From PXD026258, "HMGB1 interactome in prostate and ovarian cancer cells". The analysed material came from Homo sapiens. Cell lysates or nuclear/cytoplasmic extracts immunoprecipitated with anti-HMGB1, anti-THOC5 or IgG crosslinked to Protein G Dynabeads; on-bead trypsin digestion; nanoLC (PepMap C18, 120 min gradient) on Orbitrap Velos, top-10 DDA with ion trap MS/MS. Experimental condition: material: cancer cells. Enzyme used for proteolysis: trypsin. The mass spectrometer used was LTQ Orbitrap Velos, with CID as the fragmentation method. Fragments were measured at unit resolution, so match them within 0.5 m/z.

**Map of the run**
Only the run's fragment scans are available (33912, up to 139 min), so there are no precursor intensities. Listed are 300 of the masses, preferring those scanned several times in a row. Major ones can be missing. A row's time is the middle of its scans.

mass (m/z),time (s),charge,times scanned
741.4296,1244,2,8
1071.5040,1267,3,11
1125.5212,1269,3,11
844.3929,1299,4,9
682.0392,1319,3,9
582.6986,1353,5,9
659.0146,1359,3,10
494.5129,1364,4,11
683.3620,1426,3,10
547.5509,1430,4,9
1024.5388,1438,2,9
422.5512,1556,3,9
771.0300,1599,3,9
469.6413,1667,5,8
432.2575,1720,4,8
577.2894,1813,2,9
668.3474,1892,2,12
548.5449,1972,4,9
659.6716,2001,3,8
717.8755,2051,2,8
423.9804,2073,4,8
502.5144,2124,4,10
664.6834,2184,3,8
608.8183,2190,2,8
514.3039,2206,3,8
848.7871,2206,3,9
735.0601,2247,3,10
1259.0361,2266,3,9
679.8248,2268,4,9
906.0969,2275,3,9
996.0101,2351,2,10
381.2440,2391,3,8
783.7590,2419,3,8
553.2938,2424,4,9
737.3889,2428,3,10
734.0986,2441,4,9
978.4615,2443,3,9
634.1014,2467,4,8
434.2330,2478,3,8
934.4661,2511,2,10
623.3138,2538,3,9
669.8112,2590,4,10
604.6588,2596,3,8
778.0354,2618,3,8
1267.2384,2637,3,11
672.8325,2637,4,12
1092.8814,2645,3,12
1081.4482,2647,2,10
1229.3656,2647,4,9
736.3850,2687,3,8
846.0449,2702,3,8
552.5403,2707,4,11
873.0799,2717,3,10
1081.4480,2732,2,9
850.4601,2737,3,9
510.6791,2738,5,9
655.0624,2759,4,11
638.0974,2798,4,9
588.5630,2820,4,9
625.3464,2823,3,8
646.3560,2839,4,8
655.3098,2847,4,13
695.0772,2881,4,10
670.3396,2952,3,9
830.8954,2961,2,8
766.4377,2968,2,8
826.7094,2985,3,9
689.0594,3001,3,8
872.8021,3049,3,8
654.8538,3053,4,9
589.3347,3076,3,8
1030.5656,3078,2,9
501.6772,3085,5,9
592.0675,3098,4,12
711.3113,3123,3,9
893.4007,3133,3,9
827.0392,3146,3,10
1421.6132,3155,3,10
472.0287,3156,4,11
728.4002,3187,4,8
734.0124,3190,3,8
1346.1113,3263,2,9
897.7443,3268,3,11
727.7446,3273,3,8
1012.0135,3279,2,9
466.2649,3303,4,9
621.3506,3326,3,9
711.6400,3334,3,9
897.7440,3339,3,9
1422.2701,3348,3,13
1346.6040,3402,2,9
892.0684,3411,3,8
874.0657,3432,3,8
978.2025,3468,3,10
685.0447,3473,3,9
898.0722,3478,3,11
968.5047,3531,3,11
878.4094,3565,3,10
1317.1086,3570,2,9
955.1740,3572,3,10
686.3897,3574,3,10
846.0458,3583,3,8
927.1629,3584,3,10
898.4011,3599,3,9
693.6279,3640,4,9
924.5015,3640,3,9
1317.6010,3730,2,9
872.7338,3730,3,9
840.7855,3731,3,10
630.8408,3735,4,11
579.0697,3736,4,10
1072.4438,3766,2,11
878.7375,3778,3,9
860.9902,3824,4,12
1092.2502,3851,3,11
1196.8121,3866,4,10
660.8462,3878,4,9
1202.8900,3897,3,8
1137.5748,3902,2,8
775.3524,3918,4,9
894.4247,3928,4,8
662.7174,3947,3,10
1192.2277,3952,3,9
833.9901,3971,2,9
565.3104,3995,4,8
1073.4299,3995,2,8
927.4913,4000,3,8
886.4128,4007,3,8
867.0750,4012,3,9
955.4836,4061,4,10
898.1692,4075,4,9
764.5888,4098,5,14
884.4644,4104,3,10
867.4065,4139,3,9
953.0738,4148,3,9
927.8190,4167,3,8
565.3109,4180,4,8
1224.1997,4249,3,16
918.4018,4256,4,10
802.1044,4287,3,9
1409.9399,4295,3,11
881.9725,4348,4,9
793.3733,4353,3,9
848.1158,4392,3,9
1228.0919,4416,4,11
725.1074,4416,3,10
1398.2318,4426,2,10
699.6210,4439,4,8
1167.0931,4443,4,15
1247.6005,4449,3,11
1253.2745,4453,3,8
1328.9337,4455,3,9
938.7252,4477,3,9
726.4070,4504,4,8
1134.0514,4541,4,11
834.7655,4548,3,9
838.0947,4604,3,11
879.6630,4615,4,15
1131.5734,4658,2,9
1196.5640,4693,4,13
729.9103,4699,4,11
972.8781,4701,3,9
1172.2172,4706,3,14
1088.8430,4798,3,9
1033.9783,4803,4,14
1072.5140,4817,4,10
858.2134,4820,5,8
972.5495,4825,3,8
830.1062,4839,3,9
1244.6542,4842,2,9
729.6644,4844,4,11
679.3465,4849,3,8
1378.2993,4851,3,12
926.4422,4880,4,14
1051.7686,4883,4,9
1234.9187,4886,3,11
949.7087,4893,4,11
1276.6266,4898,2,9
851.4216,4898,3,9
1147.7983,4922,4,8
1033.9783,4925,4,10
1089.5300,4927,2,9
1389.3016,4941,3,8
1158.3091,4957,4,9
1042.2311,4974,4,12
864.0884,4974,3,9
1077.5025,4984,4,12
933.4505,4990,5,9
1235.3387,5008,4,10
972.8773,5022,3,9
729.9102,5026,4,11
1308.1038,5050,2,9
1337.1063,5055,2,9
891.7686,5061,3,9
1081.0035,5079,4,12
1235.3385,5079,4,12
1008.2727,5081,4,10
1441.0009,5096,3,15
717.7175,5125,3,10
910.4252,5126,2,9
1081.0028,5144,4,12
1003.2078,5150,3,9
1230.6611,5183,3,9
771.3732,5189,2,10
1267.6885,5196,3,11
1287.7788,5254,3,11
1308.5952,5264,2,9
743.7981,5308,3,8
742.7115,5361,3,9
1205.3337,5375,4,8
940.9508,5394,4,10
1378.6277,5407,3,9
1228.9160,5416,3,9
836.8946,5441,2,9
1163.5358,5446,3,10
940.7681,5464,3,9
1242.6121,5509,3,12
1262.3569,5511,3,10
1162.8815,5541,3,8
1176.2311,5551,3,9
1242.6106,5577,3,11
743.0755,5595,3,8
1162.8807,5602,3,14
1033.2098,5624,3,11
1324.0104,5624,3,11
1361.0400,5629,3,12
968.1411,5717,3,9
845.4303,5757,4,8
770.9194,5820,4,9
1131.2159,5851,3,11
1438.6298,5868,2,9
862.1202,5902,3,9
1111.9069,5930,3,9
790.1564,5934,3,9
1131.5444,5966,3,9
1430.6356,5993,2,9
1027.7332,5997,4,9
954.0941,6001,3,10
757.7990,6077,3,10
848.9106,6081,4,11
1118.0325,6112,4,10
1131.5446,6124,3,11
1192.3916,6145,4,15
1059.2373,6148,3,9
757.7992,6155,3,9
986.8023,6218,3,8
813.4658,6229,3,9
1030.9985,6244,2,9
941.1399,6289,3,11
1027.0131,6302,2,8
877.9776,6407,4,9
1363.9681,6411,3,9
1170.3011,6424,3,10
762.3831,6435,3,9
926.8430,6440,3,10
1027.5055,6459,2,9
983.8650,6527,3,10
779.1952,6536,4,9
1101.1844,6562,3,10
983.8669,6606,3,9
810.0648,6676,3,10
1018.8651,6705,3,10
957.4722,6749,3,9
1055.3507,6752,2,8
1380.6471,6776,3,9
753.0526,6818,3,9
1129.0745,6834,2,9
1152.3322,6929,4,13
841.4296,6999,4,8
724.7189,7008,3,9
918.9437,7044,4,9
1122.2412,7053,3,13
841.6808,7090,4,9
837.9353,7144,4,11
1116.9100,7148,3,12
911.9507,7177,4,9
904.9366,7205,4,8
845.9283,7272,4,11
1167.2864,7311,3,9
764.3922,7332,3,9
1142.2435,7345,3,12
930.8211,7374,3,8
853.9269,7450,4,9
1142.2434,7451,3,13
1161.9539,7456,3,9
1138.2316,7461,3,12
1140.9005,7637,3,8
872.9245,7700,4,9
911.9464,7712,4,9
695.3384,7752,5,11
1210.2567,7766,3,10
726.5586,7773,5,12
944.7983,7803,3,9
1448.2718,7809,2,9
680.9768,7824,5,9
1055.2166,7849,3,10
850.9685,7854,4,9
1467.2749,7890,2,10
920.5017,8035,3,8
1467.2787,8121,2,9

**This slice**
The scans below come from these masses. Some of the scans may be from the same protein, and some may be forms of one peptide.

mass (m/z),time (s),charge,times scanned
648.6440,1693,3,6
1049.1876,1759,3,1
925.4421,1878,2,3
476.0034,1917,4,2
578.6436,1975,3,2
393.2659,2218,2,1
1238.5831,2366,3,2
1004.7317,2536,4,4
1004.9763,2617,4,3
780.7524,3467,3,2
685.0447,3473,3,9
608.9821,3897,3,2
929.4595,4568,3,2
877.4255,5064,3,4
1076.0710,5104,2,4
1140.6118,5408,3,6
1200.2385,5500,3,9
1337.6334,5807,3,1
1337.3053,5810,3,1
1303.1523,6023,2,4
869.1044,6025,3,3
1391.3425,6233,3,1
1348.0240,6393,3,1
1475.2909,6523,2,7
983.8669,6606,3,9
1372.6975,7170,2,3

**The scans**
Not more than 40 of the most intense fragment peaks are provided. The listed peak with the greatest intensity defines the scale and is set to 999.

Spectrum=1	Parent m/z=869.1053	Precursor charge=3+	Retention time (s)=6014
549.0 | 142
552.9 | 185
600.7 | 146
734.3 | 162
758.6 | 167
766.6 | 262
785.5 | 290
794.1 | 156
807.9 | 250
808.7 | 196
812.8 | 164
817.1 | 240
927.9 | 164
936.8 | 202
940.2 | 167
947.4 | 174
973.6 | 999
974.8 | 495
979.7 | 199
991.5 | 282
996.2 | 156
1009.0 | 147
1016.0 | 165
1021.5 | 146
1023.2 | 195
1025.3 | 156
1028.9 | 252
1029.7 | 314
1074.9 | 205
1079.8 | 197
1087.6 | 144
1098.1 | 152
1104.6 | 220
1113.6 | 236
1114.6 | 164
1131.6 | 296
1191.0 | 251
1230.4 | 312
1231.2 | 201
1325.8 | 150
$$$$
Identified fragments:
973.6  y9
1131.6  y11
991.5  b8
1104.6  b9
766.6  b13²⁺
817.1  b14²⁺
1023.2  b18²⁺
1079.8  b19²⁺
1230.4  b22²⁺
1087.6  b9-NH3
807.9  y15²⁺ or b14-H2O²⁺
What it could be: {"QWSEGQQFLLEQGTPSDILGMLK": "60%"}
Source protein: Protein AF-10 (MLLT10, P55197), if the peptide is right

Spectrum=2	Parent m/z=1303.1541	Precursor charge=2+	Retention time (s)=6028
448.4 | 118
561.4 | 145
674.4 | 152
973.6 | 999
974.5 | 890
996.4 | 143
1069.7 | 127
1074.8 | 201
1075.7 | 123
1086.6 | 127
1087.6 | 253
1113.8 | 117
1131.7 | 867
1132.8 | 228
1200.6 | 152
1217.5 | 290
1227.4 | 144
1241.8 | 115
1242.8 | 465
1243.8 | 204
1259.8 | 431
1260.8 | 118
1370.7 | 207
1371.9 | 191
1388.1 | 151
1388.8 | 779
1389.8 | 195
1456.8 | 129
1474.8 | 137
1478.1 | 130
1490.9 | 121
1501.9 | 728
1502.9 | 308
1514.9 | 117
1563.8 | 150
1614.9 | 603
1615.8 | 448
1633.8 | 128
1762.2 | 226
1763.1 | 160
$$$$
Identified fragments:
448.4  y4
561.4  y5
674.4  y6
973.6  y9
1074.8  y10
1131.7  y11
1259.8  y12
1388.8  y13
1501.9  y14
1614.9  y15
1762.2  y16
1217.5  b10
1474.8  b12
1113.8  y11-H2O
1241.8  y12-H2O
1242.8  y12-NH3
1370.7  y13-H2O
1086.6  b9-H2O
1087.6  b9-NH3
1200.6  b10-NH3
1456.8  b12-H2O
1514.9  b13-NH3
1075.7  y10 iso1
1132.8  y11 iso1
1243.8  y12-NH3 iso1
1260.8  y12 iso1
1371.9  y13-H2O iso1
1389.8  y13 iso1
1502.9  y14 iso1
1615.8  y15 iso1
1763.1  y16 iso1
What it could be: {"QWSEGQQFLLEQGTPSDILGMLK": "99%"}
Source protein: Protein AF-10 (MLLT10, P55197)

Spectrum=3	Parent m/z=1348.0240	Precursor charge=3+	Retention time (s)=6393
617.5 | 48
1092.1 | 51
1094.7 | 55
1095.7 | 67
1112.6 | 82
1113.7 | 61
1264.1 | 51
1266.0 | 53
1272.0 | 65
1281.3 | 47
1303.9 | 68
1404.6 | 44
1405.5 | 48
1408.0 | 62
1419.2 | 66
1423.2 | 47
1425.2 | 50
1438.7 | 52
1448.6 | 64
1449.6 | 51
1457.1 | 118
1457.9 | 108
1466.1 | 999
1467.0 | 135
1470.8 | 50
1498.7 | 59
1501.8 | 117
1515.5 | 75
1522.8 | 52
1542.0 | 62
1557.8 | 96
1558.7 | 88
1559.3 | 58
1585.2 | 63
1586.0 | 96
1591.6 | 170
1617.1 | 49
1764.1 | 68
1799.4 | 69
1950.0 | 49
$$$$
Identified fragments:
1557.8  y14
1466.1  y28²⁺
1112.6  b10
1542.0  b14
1094.7  b10-H2O
1095.7  b10-NH3
1457.1  y28-H2O²⁺ or y28-NH3²⁺
1113.7  b10 iso1
1558.7  y14 iso1
What it could be: {"IDAWAQLNSIPGQFTGSTGVQVLTQEQLANTGAQAWIK": "60%"}
Source protein: Protein SON (SON, P18583), if the peptide is right

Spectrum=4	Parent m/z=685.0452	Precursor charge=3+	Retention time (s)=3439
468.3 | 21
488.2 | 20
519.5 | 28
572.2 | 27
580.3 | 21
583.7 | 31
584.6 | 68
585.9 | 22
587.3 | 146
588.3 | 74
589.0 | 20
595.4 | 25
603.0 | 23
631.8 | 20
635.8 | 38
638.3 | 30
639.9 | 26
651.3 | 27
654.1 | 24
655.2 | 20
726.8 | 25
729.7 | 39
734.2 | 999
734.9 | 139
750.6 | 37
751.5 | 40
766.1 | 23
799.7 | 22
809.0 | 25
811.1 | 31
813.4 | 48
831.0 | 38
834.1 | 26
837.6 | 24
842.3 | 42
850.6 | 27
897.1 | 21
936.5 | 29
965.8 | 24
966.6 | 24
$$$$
Identified fragments:
813.4  y9
587.3  y7 or b6
734.2  y16²⁺ or b15²⁺
What it could be: {"TLMGALKLNLGGAPEGPAGTGK": "35%"}
Source protein: Dynein axonemal heavy chain 3 (DNAH3, Q8TD57), if the peptide is right

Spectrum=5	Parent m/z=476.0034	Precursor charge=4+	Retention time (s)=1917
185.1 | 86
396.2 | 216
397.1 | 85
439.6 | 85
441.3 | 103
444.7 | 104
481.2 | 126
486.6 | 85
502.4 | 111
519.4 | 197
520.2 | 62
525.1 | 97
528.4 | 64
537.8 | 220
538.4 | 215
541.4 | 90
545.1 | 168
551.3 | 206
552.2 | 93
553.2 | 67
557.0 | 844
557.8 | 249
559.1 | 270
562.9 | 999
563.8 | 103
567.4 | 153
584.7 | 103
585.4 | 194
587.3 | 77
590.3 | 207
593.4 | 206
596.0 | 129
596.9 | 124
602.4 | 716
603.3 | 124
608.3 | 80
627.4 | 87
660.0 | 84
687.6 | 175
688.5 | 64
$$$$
Identified fragments:
602.4  y9²⁺
185.1  b2
551.3  b6-NH3
552.2  b6-NH3 iso1
What it could be: {"LAAIAQEKDQEMERLR": "90%"}
Source protein: Fas-binding factor 1 (FBF1, Q8TES7)

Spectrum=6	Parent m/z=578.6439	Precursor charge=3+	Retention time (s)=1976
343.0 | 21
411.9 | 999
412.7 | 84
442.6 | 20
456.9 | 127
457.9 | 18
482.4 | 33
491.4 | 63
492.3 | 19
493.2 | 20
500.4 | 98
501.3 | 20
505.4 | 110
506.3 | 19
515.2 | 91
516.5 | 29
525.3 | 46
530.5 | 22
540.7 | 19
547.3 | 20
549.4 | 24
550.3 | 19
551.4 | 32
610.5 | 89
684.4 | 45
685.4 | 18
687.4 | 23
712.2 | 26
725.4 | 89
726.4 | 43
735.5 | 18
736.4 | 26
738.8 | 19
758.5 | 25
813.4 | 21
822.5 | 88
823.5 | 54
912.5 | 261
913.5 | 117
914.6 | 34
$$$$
Identified fragments:
515.2  y4
725.4  y6
822.5  y7
411.9  y7²⁺
912.5  b8
456.9  b8²⁺
505.4  b9²⁺
610.5  b11²⁺
726.4  y6 iso1
823.5  y7 iso1
913.5  b8 iso1
What it could be: {"STVRPEEIPPIPENR": "85%"}
Source protein: Peptidyl-prolyl cis-trans isomerase G (PPIG, Q13427)

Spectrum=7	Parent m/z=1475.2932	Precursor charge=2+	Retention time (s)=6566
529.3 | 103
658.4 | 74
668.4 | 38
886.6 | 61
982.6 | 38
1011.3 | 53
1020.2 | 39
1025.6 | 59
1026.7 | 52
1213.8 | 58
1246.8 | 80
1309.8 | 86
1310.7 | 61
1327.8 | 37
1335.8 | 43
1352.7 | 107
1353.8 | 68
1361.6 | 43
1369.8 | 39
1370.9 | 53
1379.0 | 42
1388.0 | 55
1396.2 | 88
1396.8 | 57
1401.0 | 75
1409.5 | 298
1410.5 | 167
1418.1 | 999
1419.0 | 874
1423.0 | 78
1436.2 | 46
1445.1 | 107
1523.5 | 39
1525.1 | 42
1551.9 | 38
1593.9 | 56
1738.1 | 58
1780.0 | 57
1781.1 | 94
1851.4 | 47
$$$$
Identified fragments:
529.3  y5
658.4  y6
886.6  y8
1369.8  y12
1418.1  y24²⁺
1025.6  y9-NH3
1593.9  y14-NH3
1780.0  y15-NH3
668.4  b6-NH3
1352.7  y12-NH3 or b23²⁺
What it could be: {"DNTQLLINQLWQLPTERVEEAIVAR": "90%"}
Source protein: Ribosome biogenesis regulatory protein homolog (RRS1, Q15050)

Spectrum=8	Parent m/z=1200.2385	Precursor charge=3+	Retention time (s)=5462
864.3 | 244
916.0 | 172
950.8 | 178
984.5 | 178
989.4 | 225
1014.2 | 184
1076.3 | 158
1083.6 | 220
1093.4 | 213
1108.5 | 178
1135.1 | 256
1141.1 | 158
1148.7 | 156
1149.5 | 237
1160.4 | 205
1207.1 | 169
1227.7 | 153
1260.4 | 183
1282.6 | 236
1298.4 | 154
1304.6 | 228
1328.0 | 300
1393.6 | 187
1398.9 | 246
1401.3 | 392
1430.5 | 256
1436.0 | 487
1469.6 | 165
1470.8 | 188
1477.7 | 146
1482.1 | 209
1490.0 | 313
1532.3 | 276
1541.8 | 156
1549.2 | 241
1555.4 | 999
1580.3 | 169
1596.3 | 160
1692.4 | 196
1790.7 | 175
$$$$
Identified fragments: none
What it could be: not identified

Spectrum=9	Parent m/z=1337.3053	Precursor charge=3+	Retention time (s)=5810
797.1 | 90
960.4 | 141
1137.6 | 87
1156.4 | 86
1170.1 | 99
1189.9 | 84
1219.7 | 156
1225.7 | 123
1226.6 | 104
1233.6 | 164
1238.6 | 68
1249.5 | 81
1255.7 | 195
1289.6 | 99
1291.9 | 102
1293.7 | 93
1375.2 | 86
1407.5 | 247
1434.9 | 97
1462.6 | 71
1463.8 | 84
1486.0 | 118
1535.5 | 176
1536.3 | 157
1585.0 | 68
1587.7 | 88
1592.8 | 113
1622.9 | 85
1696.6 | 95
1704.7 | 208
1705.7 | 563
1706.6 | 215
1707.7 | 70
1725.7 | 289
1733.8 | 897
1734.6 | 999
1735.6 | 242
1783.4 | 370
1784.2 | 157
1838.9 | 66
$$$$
Identified fragments:
1293.7  y11
1592.8  y13
797.1  y13²⁺
1289.6  y22²⁺
1535.5  y26²⁺
1704.7  y29²⁺
1733.8  y30²⁺
1462.6  y12-NH3
What it could be: {"FVAQVGPEIEQFSIENSTDNPDLWFLHDQNSSAFK": "60%"}
Source protein: SURP and G-patch domain-containing protein 2 (SUGP2, Q8IX01), if the peptide is right

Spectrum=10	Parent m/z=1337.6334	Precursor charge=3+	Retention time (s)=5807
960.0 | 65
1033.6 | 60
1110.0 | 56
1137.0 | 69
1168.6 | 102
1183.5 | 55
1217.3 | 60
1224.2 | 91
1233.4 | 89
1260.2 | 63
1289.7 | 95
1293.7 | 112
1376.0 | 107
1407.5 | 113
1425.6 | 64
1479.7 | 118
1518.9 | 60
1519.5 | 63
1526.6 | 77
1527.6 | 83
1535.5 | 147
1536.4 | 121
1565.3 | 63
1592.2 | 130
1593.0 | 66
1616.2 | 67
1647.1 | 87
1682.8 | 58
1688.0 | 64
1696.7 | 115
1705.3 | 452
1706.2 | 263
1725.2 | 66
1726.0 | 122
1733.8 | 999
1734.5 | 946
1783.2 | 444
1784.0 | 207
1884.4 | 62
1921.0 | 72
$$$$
Identified fragments:
1033.6  y9
1293.7  y11
1479.7  y12
960.0  y16²⁺
1233.4  y21²⁺
1407.5  y24²⁺
1535.5  y26²⁺
1592.2  y27²⁺
1705.3  y29²⁺
1733.8  y30²⁺
1783.2  y31²⁺
1616.2  b28²⁺
1526.6  y26-H2O²⁺
1696.7  y29-H2O²⁺ or y29-NH3²⁺
What it could be: {"FVAQVGPEIEQFSIEN(deam)STDNPDLWFLHDQNSSAFK": "35%", "FVAQVGPEIEQ(deam)FSIENSTDNPDLWFLHDQNSSAFK": "20%", "FVAQVGPEIEQFSIENSTDN(deam)PDLWFLHDQNSSAFK": "10%", "FVAQVGPEIEQFSIENSTDNPDLWFLHDQNSSAFK selected as M+1": "10%"}
Source protein: SURP and G-patch domain-containing protein 2 (SUGP2, Q8IX01), if the peptide is right

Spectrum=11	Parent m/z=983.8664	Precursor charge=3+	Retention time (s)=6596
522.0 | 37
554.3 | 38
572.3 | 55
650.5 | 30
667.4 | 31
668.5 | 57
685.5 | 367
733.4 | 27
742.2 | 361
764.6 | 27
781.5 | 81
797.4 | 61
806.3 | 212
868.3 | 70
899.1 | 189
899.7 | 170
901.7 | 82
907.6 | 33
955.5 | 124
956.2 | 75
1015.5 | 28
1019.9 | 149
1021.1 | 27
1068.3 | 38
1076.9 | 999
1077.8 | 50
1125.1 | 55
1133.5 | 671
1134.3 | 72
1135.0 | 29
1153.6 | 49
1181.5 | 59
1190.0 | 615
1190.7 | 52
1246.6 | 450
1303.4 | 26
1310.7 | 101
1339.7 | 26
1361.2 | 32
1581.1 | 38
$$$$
Identified fragments:
522.0  y9²⁺
742.2  y13²⁺
806.3  y14²⁺
899.1  y15²⁺
955.5  y16²⁺
1019.9  y17²⁺
1076.9  y18²⁺
1133.5  y19²⁺
1190.0  y20²⁺
1310.7  y22²⁺
1361.2  y23²⁺
907.6  y23³⁺
572.3  b5
1339.7  b11
1581.1  b13
1303.4  b22²⁺
901.7  y23-H2O³⁺
554.3  b5-H2O
667.4  b6-H2O
668.5  b6-NH3
781.5  b7-NH3
685.5  y12²⁺ or b6
1246.6  b21²⁺ or y21²⁺
What it could be: {"DNTQLLINQLWQLPTERVEEAIVAR": "99%"}
Source protein: Ribosome biogenesis regulatory protein homolog (RRS1, Q15050)

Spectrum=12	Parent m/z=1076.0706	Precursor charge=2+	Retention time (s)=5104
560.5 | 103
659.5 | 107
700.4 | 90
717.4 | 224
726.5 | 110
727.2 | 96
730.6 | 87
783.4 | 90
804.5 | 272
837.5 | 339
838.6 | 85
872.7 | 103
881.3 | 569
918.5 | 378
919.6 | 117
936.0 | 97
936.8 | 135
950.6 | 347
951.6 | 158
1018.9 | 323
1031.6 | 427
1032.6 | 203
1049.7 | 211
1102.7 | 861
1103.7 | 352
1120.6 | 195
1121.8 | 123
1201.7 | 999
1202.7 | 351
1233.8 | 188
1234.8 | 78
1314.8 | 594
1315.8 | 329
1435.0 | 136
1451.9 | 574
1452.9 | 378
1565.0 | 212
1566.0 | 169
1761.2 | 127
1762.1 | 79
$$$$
Identified fragments:
717.4  y7
804.5  y8
918.5  y9
1031.6  y10
1102.7  y11
1201.7  y12
1314.8  y13
1451.9  y14
726.5  y14²⁺
1565.0  y15
783.4  y15²⁺
1761.2  y17
881.3  y17²⁺
1018.9  y19²⁺
700.4  b6
837.5  b7
950.6  b8
1049.7  b9
1120.6  b10
1233.8  b11
1435.0  b13
838.6  b7 iso1
919.6  y9 iso1
951.6  b8 iso1
1103.7  y11 iso1
1121.8  b10 iso1
1202.7  y12 iso1
1234.8  b11 iso1
1315.8  y13 iso1
1452.9  y14 iso1
1566.0  y15 iso1
1762.1  y17 iso1
What it could be: {"DFQPVLHLVALNSPLSGGMR": "99%"}
Source protein: Collagen alpha-1(XVIII) chain (COL18A1, P39060)

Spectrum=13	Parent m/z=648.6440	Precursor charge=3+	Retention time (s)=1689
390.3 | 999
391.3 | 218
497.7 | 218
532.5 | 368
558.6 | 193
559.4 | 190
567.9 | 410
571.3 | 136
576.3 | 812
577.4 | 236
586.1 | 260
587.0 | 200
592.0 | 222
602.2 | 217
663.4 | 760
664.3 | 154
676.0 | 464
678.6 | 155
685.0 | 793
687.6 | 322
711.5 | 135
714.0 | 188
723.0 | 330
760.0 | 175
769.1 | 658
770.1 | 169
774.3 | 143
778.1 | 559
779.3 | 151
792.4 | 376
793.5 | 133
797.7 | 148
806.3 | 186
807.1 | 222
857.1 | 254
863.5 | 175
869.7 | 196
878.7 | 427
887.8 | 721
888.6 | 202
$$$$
Identified fragments:
576.3  y5
792.4  y7
497.7  y9²⁺
878.7  y16²⁺
806.3  b7
863.5  b8
685.0  b13²⁺
774.3  y7-H2O
567.9  b11-H2O²⁺
676.0  b13-H2O²⁺
577.4  y5 iso1
793.5  y7 iso1
What it could be: {"TSVYIELGSDSSEDTVNK": "90%"}
Source protein: Breast cancer type 1 susceptibility protein (BRCA1, P38398)

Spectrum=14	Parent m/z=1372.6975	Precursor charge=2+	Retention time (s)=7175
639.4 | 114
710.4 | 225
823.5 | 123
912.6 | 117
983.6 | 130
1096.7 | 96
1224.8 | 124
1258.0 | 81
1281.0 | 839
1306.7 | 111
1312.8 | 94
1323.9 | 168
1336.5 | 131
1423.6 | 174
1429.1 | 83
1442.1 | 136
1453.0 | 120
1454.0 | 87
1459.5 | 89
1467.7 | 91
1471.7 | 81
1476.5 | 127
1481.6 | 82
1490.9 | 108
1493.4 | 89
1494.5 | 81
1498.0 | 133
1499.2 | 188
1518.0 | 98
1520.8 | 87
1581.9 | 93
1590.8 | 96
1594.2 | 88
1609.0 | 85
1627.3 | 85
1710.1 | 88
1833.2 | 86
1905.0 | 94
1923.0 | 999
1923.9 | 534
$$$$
Identified fragments:
912.6  y8
983.6  y9
1096.7  y10
1224.8  y11
1323.9  y12
1453.0  y13
1581.9  y14
1710.1  y15
1281.0  y22²⁺
710.4  b6
823.5  b7
1520.8  b13
1833.2  b16
1905.0  y17-NH3
1454.0  y13 iso1
What it could be: {"AIPLWELPDQEEVQLADTMFGLTK": "90%"}
Source protein: Twinkle mtDNA helicase (TWNK, Q96RR1)

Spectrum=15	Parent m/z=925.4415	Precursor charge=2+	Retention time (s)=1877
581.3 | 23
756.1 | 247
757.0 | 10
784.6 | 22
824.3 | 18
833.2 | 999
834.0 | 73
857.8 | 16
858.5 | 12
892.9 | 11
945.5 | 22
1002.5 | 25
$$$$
Identified fragments:
581.3  y5
945.5  y9
756.1  y15²⁺
784.6  y16²⁺
833.2  y17²⁺
What it could be: {"GQPGP(ox)P(ox)GPQGPPGIGYEGR": "10%", "GQPGPP(ox)GP(ox)QGPPGIGYEGR": "10%", "GQP(ox)GPP(ox)GPQGPPGIGYEGR": "10%"}
Source protein: Collagen alpha-1(XVIII) chain (COL18A1, P39060), if the peptide is right

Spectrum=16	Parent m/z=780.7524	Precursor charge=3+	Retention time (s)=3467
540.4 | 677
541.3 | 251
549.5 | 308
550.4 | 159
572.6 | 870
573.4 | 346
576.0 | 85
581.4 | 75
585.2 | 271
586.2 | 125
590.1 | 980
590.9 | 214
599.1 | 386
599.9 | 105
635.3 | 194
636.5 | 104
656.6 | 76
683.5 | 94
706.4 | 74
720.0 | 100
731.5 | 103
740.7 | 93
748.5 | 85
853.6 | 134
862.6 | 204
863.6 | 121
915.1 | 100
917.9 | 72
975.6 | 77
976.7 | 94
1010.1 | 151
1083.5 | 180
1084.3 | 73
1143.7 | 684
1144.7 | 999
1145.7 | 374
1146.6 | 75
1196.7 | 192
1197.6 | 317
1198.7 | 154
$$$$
Identified fragments:
635.3  y5
748.5  y6
862.6  y7
975.6  y8
1143.7  y10
572.6  y10²⁺
1197.6  b12
599.1  b12²⁺
853.6  b17²⁺
917.9  b18²⁺
1010.1  b20²⁺
683.5  b7 or b14²⁺
636.5  y5 iso1
863.6  y7 iso1
1198.7  b12 iso1
What it could be: {"ASN(deam)IKAPGEQTVPALNLQNAFR": "30%", "ASNIKAPGEQTVPALNLQNAFR selected as M+1": "25%", "ASNIKAPGEQ(deam)TVPALNLQNAFR": "15%", "ASNIKAPGEQTVPALN(deam)LQNAFR": "15%"}
Source protein: FACT complex subunit SPT16 (SUPT16H, Q9Y5B9)

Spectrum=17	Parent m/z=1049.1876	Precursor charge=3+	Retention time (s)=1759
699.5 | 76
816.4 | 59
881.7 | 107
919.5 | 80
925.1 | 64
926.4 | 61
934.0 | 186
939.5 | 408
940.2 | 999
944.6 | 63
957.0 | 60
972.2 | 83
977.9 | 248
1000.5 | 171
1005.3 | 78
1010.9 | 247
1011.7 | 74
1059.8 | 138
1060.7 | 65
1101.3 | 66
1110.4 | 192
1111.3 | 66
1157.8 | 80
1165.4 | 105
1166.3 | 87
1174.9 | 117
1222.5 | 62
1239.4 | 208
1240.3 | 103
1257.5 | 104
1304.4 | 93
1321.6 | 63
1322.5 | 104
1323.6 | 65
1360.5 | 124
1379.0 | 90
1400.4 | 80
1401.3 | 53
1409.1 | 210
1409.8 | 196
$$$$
Identified fragments:
816.4  y7
944.6  y8
1059.8  y19²⁺
1110.4  y20²⁺
1174.9  y21²⁺
1239.4  y22²⁺
1360.5  y25²⁺
1409.1  y26²⁺
939.5  y26³⁺
926.4  b9
1257.5  b24²⁺
1321.6  b25²⁺
881.7  b25³⁺
1000.5  b28³⁺
1010.9  y18²⁺ or y28³⁺
What it could be: {"DVNPGGKEETPGQRPAVTETHQLAELNEK selected as M+1": "55%", "DVNPGGKEETPGQ(deam)RPAVTETHQLAELNEK": "20%", "DVNPGGKEETPGQRPAVTETHQ(deam)LAELNEK": "5%"}
Source protein: Serine/arginine repetitive matrix protein 2 (SRRM2, Q9UQ35), if the peptide is right

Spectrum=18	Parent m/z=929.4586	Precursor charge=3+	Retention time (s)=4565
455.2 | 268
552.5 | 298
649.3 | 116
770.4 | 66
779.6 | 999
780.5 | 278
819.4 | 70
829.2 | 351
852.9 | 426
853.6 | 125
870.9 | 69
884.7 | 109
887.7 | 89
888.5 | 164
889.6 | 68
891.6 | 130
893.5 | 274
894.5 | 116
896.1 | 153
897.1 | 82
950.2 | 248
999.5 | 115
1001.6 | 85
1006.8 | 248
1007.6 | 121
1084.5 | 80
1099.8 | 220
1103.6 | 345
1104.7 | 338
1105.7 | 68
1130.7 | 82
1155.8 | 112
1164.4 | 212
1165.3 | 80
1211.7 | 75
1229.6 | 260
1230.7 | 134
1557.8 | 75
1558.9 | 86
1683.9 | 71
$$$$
Identified fragments:
649.3  y5
893.5  y7
1103.6  y9
552.5  y9²⁺
1557.8  y14
779.6  y14²⁺
829.2  y15²⁺
950.2  y17²⁺
1006.8  y18²⁺
1099.8  y19²⁺
1164.4  y20²⁺
819.4  y21³⁺
852.9  y22³⁺
888.5  b7
1001.6  b8
1130.7  b9
1229.6  b10
1683.9  b15
884.7  y16-H2O²⁺
1211.7  b10-H2O
889.6  b7 iso1
894.5  y7 iso1
1230.7  b10 iso1
1558.9  y14 iso1
What it could be: {"DDTKEWLIEVPGNADPLEDQFAKR": "90%"}
Source protein: Ribosome biogenesis regulatory protein homolog (RRS1, Q15050)

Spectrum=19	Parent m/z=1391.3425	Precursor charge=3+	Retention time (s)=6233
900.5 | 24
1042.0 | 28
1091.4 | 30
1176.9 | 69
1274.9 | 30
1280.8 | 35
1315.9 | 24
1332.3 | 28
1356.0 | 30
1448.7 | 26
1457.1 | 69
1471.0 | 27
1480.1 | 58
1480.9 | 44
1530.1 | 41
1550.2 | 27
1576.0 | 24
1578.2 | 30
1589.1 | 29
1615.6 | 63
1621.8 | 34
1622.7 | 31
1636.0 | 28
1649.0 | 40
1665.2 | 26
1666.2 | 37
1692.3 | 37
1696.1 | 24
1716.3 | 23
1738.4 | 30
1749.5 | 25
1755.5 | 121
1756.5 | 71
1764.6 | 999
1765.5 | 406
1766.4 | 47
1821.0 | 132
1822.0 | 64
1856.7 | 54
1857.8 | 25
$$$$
Identified fragments:
900.5  y8
1042.0  y19²⁺
1621.8  y29²⁺
1764.6  y32²⁺
1821.0  y33²⁺
1856.7  y34²⁺
1636.0  b30²⁺
1755.5  y32-H2O²⁺
What it could be: {"EQNSALPTSSQDEELMEVVEKSEEPAGQ(deam)ILSHLSSELK selected as M+2": "75%", "EQNSALPTSSQ(deam)DEELMEVVEKSEEPAGQILSHLSSELK selected as M+2": "10%"}
Source protein: Serine/arginine repetitive matrix protein 2 (SRRM2, Q9UQ35)

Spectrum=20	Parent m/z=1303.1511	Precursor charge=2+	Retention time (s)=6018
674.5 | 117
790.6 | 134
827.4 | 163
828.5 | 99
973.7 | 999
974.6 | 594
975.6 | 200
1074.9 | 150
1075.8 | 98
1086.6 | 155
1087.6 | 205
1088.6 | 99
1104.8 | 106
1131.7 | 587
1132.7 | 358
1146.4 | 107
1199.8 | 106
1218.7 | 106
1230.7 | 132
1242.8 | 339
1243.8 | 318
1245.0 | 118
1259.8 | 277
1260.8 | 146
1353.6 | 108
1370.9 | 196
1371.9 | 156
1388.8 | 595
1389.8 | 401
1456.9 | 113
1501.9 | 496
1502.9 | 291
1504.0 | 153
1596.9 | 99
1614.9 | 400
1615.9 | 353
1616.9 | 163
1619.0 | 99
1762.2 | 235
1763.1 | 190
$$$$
Same precursor as scan 2 and at about the same time. The peaks in common include scan 2's y9, y10, y11, y12, y13, y14, y15 and y16.
Identified fragments:
674.5  y6
973.7  y9
1074.9  y10
1131.7  y11
1259.8  y12
1388.8  y13
1501.9  y14
1614.9  y15
1762.2  y16
1146.4  y21²⁺
1104.8  b9
1370.9  y13-H2O
1596.9  y15-H2O
827.4  b7-NH3
1086.6  b9-H2O
1087.6  b9-NH3
1199.8  b10-H2O
1456.9  b12-H2O
828.5  b7-NH3 iso1
974.6  y9 iso1
1075.8  y10 iso1
1088.6  b9-NH3 iso1
1132.7  y11 iso1
1260.8  y12 iso1
1371.9  y13-H2O iso1
1389.8  y13 iso1
1502.9  y14 iso1
1615.9  y15 iso1
1763.1  y16 iso1
What it could be: {"QWSEGQQFLLEQGTPSDILGMLK": "90%"}
Source protein: Protein AF-10 (MLLT10, P55197)

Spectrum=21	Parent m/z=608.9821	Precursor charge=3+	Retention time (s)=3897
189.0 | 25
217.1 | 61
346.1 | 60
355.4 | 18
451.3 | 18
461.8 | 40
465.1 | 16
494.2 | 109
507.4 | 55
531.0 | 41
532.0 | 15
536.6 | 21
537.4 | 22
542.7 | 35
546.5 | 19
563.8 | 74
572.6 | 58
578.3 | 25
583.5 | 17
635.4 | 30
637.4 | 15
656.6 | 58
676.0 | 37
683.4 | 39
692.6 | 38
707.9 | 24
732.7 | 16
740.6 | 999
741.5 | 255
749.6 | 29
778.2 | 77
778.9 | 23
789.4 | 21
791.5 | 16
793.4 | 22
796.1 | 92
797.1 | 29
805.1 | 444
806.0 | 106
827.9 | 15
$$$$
Identified fragments:
507.4  y9²⁺
563.8  y10²⁺
656.6  y12²⁺
740.6  y14²⁺
494.2  y14³⁺
805.1  y15²⁺
217.1  b2
346.1  b3
796.1  y15-H2O²⁺
189.0  a2
What it could be: {"SEEPAGQILSHLSSELK": "90%"}
Source protein: Serine/arginine repetitive matrix protein 2 (SRRM2, Q9UQ35)

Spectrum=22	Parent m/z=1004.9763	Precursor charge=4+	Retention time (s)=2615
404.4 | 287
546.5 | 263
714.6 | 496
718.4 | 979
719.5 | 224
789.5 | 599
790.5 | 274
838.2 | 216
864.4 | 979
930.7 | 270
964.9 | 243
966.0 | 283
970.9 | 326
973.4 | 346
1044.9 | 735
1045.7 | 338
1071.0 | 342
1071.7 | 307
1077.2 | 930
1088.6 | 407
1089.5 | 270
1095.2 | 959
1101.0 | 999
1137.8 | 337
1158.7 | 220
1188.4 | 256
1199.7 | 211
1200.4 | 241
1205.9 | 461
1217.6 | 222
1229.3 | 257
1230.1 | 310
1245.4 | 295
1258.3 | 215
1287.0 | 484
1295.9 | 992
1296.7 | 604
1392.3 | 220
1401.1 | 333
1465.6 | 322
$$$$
Identified fragments:
404.4  y4
718.4  y8
789.5  y9
1088.6  y12
1217.6  y13
714.6  y15²⁺
838.2  b14²⁺
930.7  b16²⁺
1044.9  b18²⁺
1137.8  b20²⁺
1188.4  b21²⁺
1245.4  b22²⁺
1295.9  b23²⁺
864.4  b23³⁺
1401.1  b25²⁺
1465.6  b26²⁺
1077.2  b29³⁺
1229.3  b35³⁺
1258.3  b36³⁺
546.5  y6 or b4
719.5  y8 iso1
790.5  y9 iso1
1089.5  y12 iso1
What it could be: {"FREIQQELSSGRNEGQLN(deam)GETNTPIEGNQAGDAAASAR": "30%", "FREIQ(deam)QELSSGRNEGQLNGETNTPIEGNQAGDAAASAR": "20%", "FREIQQ(deam)ELSSGRNEGQLNGETNTPIEGNQAGDAAASAR": "15%", "FREIQQELSSGRN(deam)EGQLNGETNTPIEGNQAGDAAASAR": "5%"}
Source protein: Protein SON (SON, P18583), if the peptide is right

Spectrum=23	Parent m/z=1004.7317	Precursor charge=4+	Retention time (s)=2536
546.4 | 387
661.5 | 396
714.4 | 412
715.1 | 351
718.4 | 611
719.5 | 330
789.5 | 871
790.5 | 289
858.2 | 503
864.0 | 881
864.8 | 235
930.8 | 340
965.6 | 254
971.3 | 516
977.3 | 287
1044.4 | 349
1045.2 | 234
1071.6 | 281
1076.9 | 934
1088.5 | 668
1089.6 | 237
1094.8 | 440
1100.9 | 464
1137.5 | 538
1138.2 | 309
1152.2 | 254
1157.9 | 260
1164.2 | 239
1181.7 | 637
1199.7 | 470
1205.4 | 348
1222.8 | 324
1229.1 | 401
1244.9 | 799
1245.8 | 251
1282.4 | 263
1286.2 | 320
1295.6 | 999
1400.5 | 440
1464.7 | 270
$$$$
Identified fragments:
661.5  y7
718.4  y8
789.5  y9
1088.5  y12
965.6  y20²⁺
930.8  b16²⁺
1137.5  b20²⁺
1244.9  b22²⁺
1295.6  b23²⁺
864.0  b23³⁺
1400.5  b25²⁺
1464.7  b26²⁺
977.3  b26³⁺
1076.9  b29³⁺
1071.6  y12-NH3
546.4  y6 or b4
1157.9  y34³⁺ or b32³⁺
719.5  y8 iso1
790.5  y9 iso1
1089.6  y12 iso1
What it could be: {"FREIQQELSSGRNEGQLNGETNTPIEGNQAGDAAASAR": "90%"}
Source protein: Protein SON (SON, P18583)

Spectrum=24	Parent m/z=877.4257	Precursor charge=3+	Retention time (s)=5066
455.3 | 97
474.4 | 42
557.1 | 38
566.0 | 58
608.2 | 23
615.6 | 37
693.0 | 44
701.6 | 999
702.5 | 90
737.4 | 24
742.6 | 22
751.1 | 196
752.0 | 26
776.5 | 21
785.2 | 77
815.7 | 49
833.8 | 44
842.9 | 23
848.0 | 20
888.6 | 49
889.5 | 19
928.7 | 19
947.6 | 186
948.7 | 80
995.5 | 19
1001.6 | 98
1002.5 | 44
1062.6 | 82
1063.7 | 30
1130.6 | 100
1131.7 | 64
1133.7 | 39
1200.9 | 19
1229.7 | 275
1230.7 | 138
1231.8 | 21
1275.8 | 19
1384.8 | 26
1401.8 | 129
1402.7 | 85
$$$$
Compared with scan 18, this peptide measures about 156.10 Da lighter. The peaks in common include scan 18's b7, b8, b9 and b10. Moved by the same mass, divided by the ion's charge: scan 18's y7 to 737.4 (y6 here), y9 to 947.6 (y8 here), y9²⁺ to 474.4 (y8²⁺ here), y14 to 1401.8 (y13 here), y14²⁺ to 701.6 (y13²⁺ here).
Identified fragments:
608.2  y5
737.4  y6
947.6  y8
474.4  y8²⁺
1062.6  y9
1401.8  y13
701.6  y13²⁺
751.1  y14²⁺
815.7  y15²⁺
888.6  b7
1001.6  b8
1130.6  b9
566.0  b9²⁺
1229.7  b10
785.2  b14²⁺
1384.8  y13-NH3
889.5  b7 iso1
948.7  y8 iso1
1002.5  b8 iso1
1063.7  y9 iso1
1131.7  b9 iso1
1230.7  b10 iso1
1402.7  y13 iso1
What it could be: {"DDTKEWLIEVPGNADPLEDQFAK": "99%"}
Source protein: Ribosome biogenesis regulatory protein homolog (RRS1, Q15050)

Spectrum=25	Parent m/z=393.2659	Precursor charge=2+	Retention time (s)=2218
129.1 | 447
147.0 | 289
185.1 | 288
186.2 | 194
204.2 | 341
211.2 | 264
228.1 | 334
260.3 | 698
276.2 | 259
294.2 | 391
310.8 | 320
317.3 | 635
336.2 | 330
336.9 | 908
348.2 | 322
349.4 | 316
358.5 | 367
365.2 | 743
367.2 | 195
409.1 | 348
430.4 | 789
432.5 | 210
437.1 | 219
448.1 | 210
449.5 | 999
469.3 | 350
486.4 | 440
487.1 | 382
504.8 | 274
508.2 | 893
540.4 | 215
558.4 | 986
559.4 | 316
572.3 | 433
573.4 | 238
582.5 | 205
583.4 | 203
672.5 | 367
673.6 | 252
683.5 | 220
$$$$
Identified fragments:
147.0  y1
204.2  y2
317.3  y3
430.4  y4
558.4  y5
672.5  y6
336.9  y6²⁺
228.1  b2
469.3  b4
582.5  b5
129.1  y1-H2O
540.4  y5-H2O
211.2  b2-NH3
559.4  y5 iso1
What it could be: {"LNKLLGK": "99%"}
Source protein: Histone H2A type 1-D (H2AC7, P20671) (or a close relative)

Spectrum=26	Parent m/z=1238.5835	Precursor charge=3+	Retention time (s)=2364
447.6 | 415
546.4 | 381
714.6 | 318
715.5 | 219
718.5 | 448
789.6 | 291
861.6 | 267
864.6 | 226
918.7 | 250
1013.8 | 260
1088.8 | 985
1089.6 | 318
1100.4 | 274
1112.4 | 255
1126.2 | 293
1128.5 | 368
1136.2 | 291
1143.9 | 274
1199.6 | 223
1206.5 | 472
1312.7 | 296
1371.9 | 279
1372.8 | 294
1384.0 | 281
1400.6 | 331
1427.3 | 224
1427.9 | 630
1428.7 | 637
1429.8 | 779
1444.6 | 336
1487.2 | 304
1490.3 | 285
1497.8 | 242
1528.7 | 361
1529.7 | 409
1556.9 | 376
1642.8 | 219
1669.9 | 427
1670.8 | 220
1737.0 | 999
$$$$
Identified fragments:
546.4  y6
718.5  y8
789.6  y9
1088.8  y12
1427.9  y15
714.6  y15²⁺
1528.7  y16
1642.8  y17
1487.2  y30²⁺
1128.5  b10
1428.7  b13
1556.9  b14
1669.9  b15
1143.9  b21²⁺
1199.6  y13-H2O
1312.7  y14-H2O
1089.6  y12 iso1
1529.7  y16 iso1
1670.8  b15 iso1
What it could be: {"EIQQELSSGRNEGQLNGETNTPIEGNQAGDAAASAR selected as M+1": "65%", "EIQQELSSGRNEGQLN(deam)GETNTPIEGNQAGDAAASAR": "10%", "EIQQELSSGRN(deam)EGQLNGETNTPIEGNQAGDAAASAR": "5%"}
Source protein: Protein SON (SON, P18583)

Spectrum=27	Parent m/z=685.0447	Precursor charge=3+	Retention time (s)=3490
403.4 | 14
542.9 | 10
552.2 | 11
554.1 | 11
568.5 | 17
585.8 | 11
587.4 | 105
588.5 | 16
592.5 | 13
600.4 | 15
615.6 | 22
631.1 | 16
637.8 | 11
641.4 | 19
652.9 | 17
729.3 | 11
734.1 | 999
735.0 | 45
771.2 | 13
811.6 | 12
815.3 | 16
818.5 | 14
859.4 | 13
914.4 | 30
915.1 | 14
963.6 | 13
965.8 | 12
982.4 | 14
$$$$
Identified fragments:
587.4  y7 or b6
734.1  y16²⁺ or b15²⁺
What it could be: {"TLMGALKLNLGGAPEGPAGTGK": "60%"}
Source protein: Dynein axonemal heavy chain 3 (DNAH3, Q8TD57), if the peptide is right

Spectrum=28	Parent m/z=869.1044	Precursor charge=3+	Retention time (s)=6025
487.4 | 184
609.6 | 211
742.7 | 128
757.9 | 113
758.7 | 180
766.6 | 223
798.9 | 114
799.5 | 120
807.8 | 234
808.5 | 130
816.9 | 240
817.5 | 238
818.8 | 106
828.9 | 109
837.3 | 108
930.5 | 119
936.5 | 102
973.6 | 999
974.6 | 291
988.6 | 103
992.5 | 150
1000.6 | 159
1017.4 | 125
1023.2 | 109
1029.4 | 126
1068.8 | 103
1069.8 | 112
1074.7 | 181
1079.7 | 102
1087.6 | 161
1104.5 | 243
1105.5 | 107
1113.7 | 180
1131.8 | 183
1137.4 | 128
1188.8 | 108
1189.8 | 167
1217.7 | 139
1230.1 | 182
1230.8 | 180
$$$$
Same neutral mass as scan 2, in a different charge state and at about the same time. The peaks in common include scan 2's b10, y9, y10 and y11.
Identified fragments:
973.6  y9
1074.7  y10
1131.8  y11
1217.7  b10
766.6  b13²⁺
816.9  b14²⁺
1023.2  b18²⁺
1079.7  b19²⁺
974.6  y9 iso1
What it could be: {"QWSEGQQFLLEQGTPSDILGMLK": "90%"}
Source protein: Protein AF-10 (MLLT10, P55197)

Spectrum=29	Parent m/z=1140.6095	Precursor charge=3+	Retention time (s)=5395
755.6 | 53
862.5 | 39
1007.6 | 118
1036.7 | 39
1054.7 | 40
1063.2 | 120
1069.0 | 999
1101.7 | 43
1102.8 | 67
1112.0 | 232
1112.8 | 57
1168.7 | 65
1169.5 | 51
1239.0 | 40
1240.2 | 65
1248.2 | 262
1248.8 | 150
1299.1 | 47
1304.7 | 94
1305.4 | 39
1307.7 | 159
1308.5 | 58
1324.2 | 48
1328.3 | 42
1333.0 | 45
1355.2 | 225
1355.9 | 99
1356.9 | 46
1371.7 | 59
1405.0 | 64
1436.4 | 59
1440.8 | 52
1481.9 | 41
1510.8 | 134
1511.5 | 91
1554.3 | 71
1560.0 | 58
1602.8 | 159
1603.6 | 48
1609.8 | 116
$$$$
Identified fragments:
755.6  y7
1481.9  y13
862.5  y15²⁺
1112.0  y20²⁺
1248.2  y23²⁺
1304.7  y24²⁺
1355.2  y25²⁺
1405.0  y26²⁺
1510.8  y28²⁺
1007.6  y28³⁺
1554.3  y29²⁺
1036.7  y29³⁺
1602.8  y30²⁺
1069.0  y30³⁺
1054.7  y19-H2O²⁺
1324.2  b25-H2O²⁺
What it could be: {"NTPSPDVTLGTNPGTEDIQ(deam)FPIQKIPLGLDLK": "35%", "NTPSPDVTLGTN(deam)PGTEDIQFPIQKIPLGLDLK": "30%", "NTPSPDVTLGTNPGTEDIQFPIQ(deam)KIPLGLDLK": "10%"}
Source protein: SURP and G-patch domain-containing protein 2 (SUGP2, Q8IX01), if the peptide is right

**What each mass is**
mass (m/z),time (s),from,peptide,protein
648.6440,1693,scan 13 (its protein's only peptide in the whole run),TSVYIELGSDSSEDTVNK,BRCA1 (rests on one peptide)
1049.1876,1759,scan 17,DVNPGGKEETPGQRPAVTETHQLAELNEK selected as M+1 (uncertain),"SRRM2, if the peptide is right"
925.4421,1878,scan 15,GQPGP(ox)P(ox)GPQGPPGIGYEGR (only a guess),"COL18A1, if the peptide is right"
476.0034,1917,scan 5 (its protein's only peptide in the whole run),LAAIAQEKDQEMERLR,FBF1 (rests on one peptide)
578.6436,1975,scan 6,STVRPEEIPPIPENR,PPIG
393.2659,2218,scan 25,LNKLLGK,H2AC7 (or a close relative)
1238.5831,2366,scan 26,EIQQELSSGRNEGQLNGETNTPIEGNQAGDAAASAR selected as M+1 (modification uncertain),SON
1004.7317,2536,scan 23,FREIQQELSSGRNEGQLNGETNTPIEGNQAGDAAASAR,SON
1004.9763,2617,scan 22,FREIQQELSSGRNEGQLN(deam)GETNTPIEGNQAGDAAASAR (only a guess),"SON, if the peptide is right"
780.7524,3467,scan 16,ASN(deam)IKAPGEQTVPALNLQNAFR (modification uncertain),SUPT16H
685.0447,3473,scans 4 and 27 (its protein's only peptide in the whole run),TLMGALKLNLGGAPEGPAGTGK (uncertain),"DNAH3, if the peptide is right (rests on one peptide)"
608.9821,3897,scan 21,SEEPAGQILSHLSSELK,SRRM2
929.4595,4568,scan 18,DDTKEWLIEVPGNADPLEDQFAKR,RRS1
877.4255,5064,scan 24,DDTKEWLIEVPGNADPLEDQFAK,RRS1
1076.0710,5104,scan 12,DFQPVLHLVALNSPLSGGMR,COL18A1
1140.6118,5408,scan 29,NTPSPDVTLGTNPGTEDIQ(deam)FPIQKIPLGLDLK (only a guess),"SUGP2, if the peptide is right"
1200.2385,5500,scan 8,unlabelled,-
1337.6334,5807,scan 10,FVAQVGPEIEQFSIEN(deam)STDNPDLWFLHDQNSSAFK (only a guess),"SUGP2, if the peptide is right"
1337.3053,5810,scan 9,FVAQVGPEIEQFSIENSTDNPDLWFLHDQNSSAFK (uncertain),"SUGP2, if the peptide is right"
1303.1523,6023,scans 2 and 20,QWSEGQQFLLEQGTPSDILGMLK,MLLT10
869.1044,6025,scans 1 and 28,QWSEGQQFLLEQGTPSDILGMLK,MLLT10
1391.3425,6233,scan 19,EQNSALPTSSQDEELMEVVEKSEEPAGQ(deam)ILSHLSSELK selected as M+2 (uncertain),SRRM2
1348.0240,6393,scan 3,IDAWAQLNSIPGQFTGSTGVQVLTQEQLANTGAQAWIK (uncertain),"SON, if the peptide is right"
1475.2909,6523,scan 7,DNTQLLINQLWQLPTERVEEAIVAR,RRS1
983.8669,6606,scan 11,DNTQLLINQLWQLPTERVEEAIVAR,RRS1
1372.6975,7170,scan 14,AIPLWELPDQEEVQLADTMFGLTK,TWNK

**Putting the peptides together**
- Scans 7, 11, 18 and 24: 3 peptides of Ribosome biogenesis regulatory protein homolog (RRS1, Q15050). These scans cover residues 67-91 and 151-174 of its 365 residues.
- Scans 19 and 21: 2 peptides of Serine/arginine repetitive matrix protein 2 (SRRM2, Q9UQ35). These scans cover residues 1224-1261 of its 2752 residues. Scan 17 may belong here too.
- Scans 23 and 26: 2 peptides of Protein SON (SON, P18583). These scans cover residues 17-54 of its 2426 residues. Scans 3 and 22 may belong here too.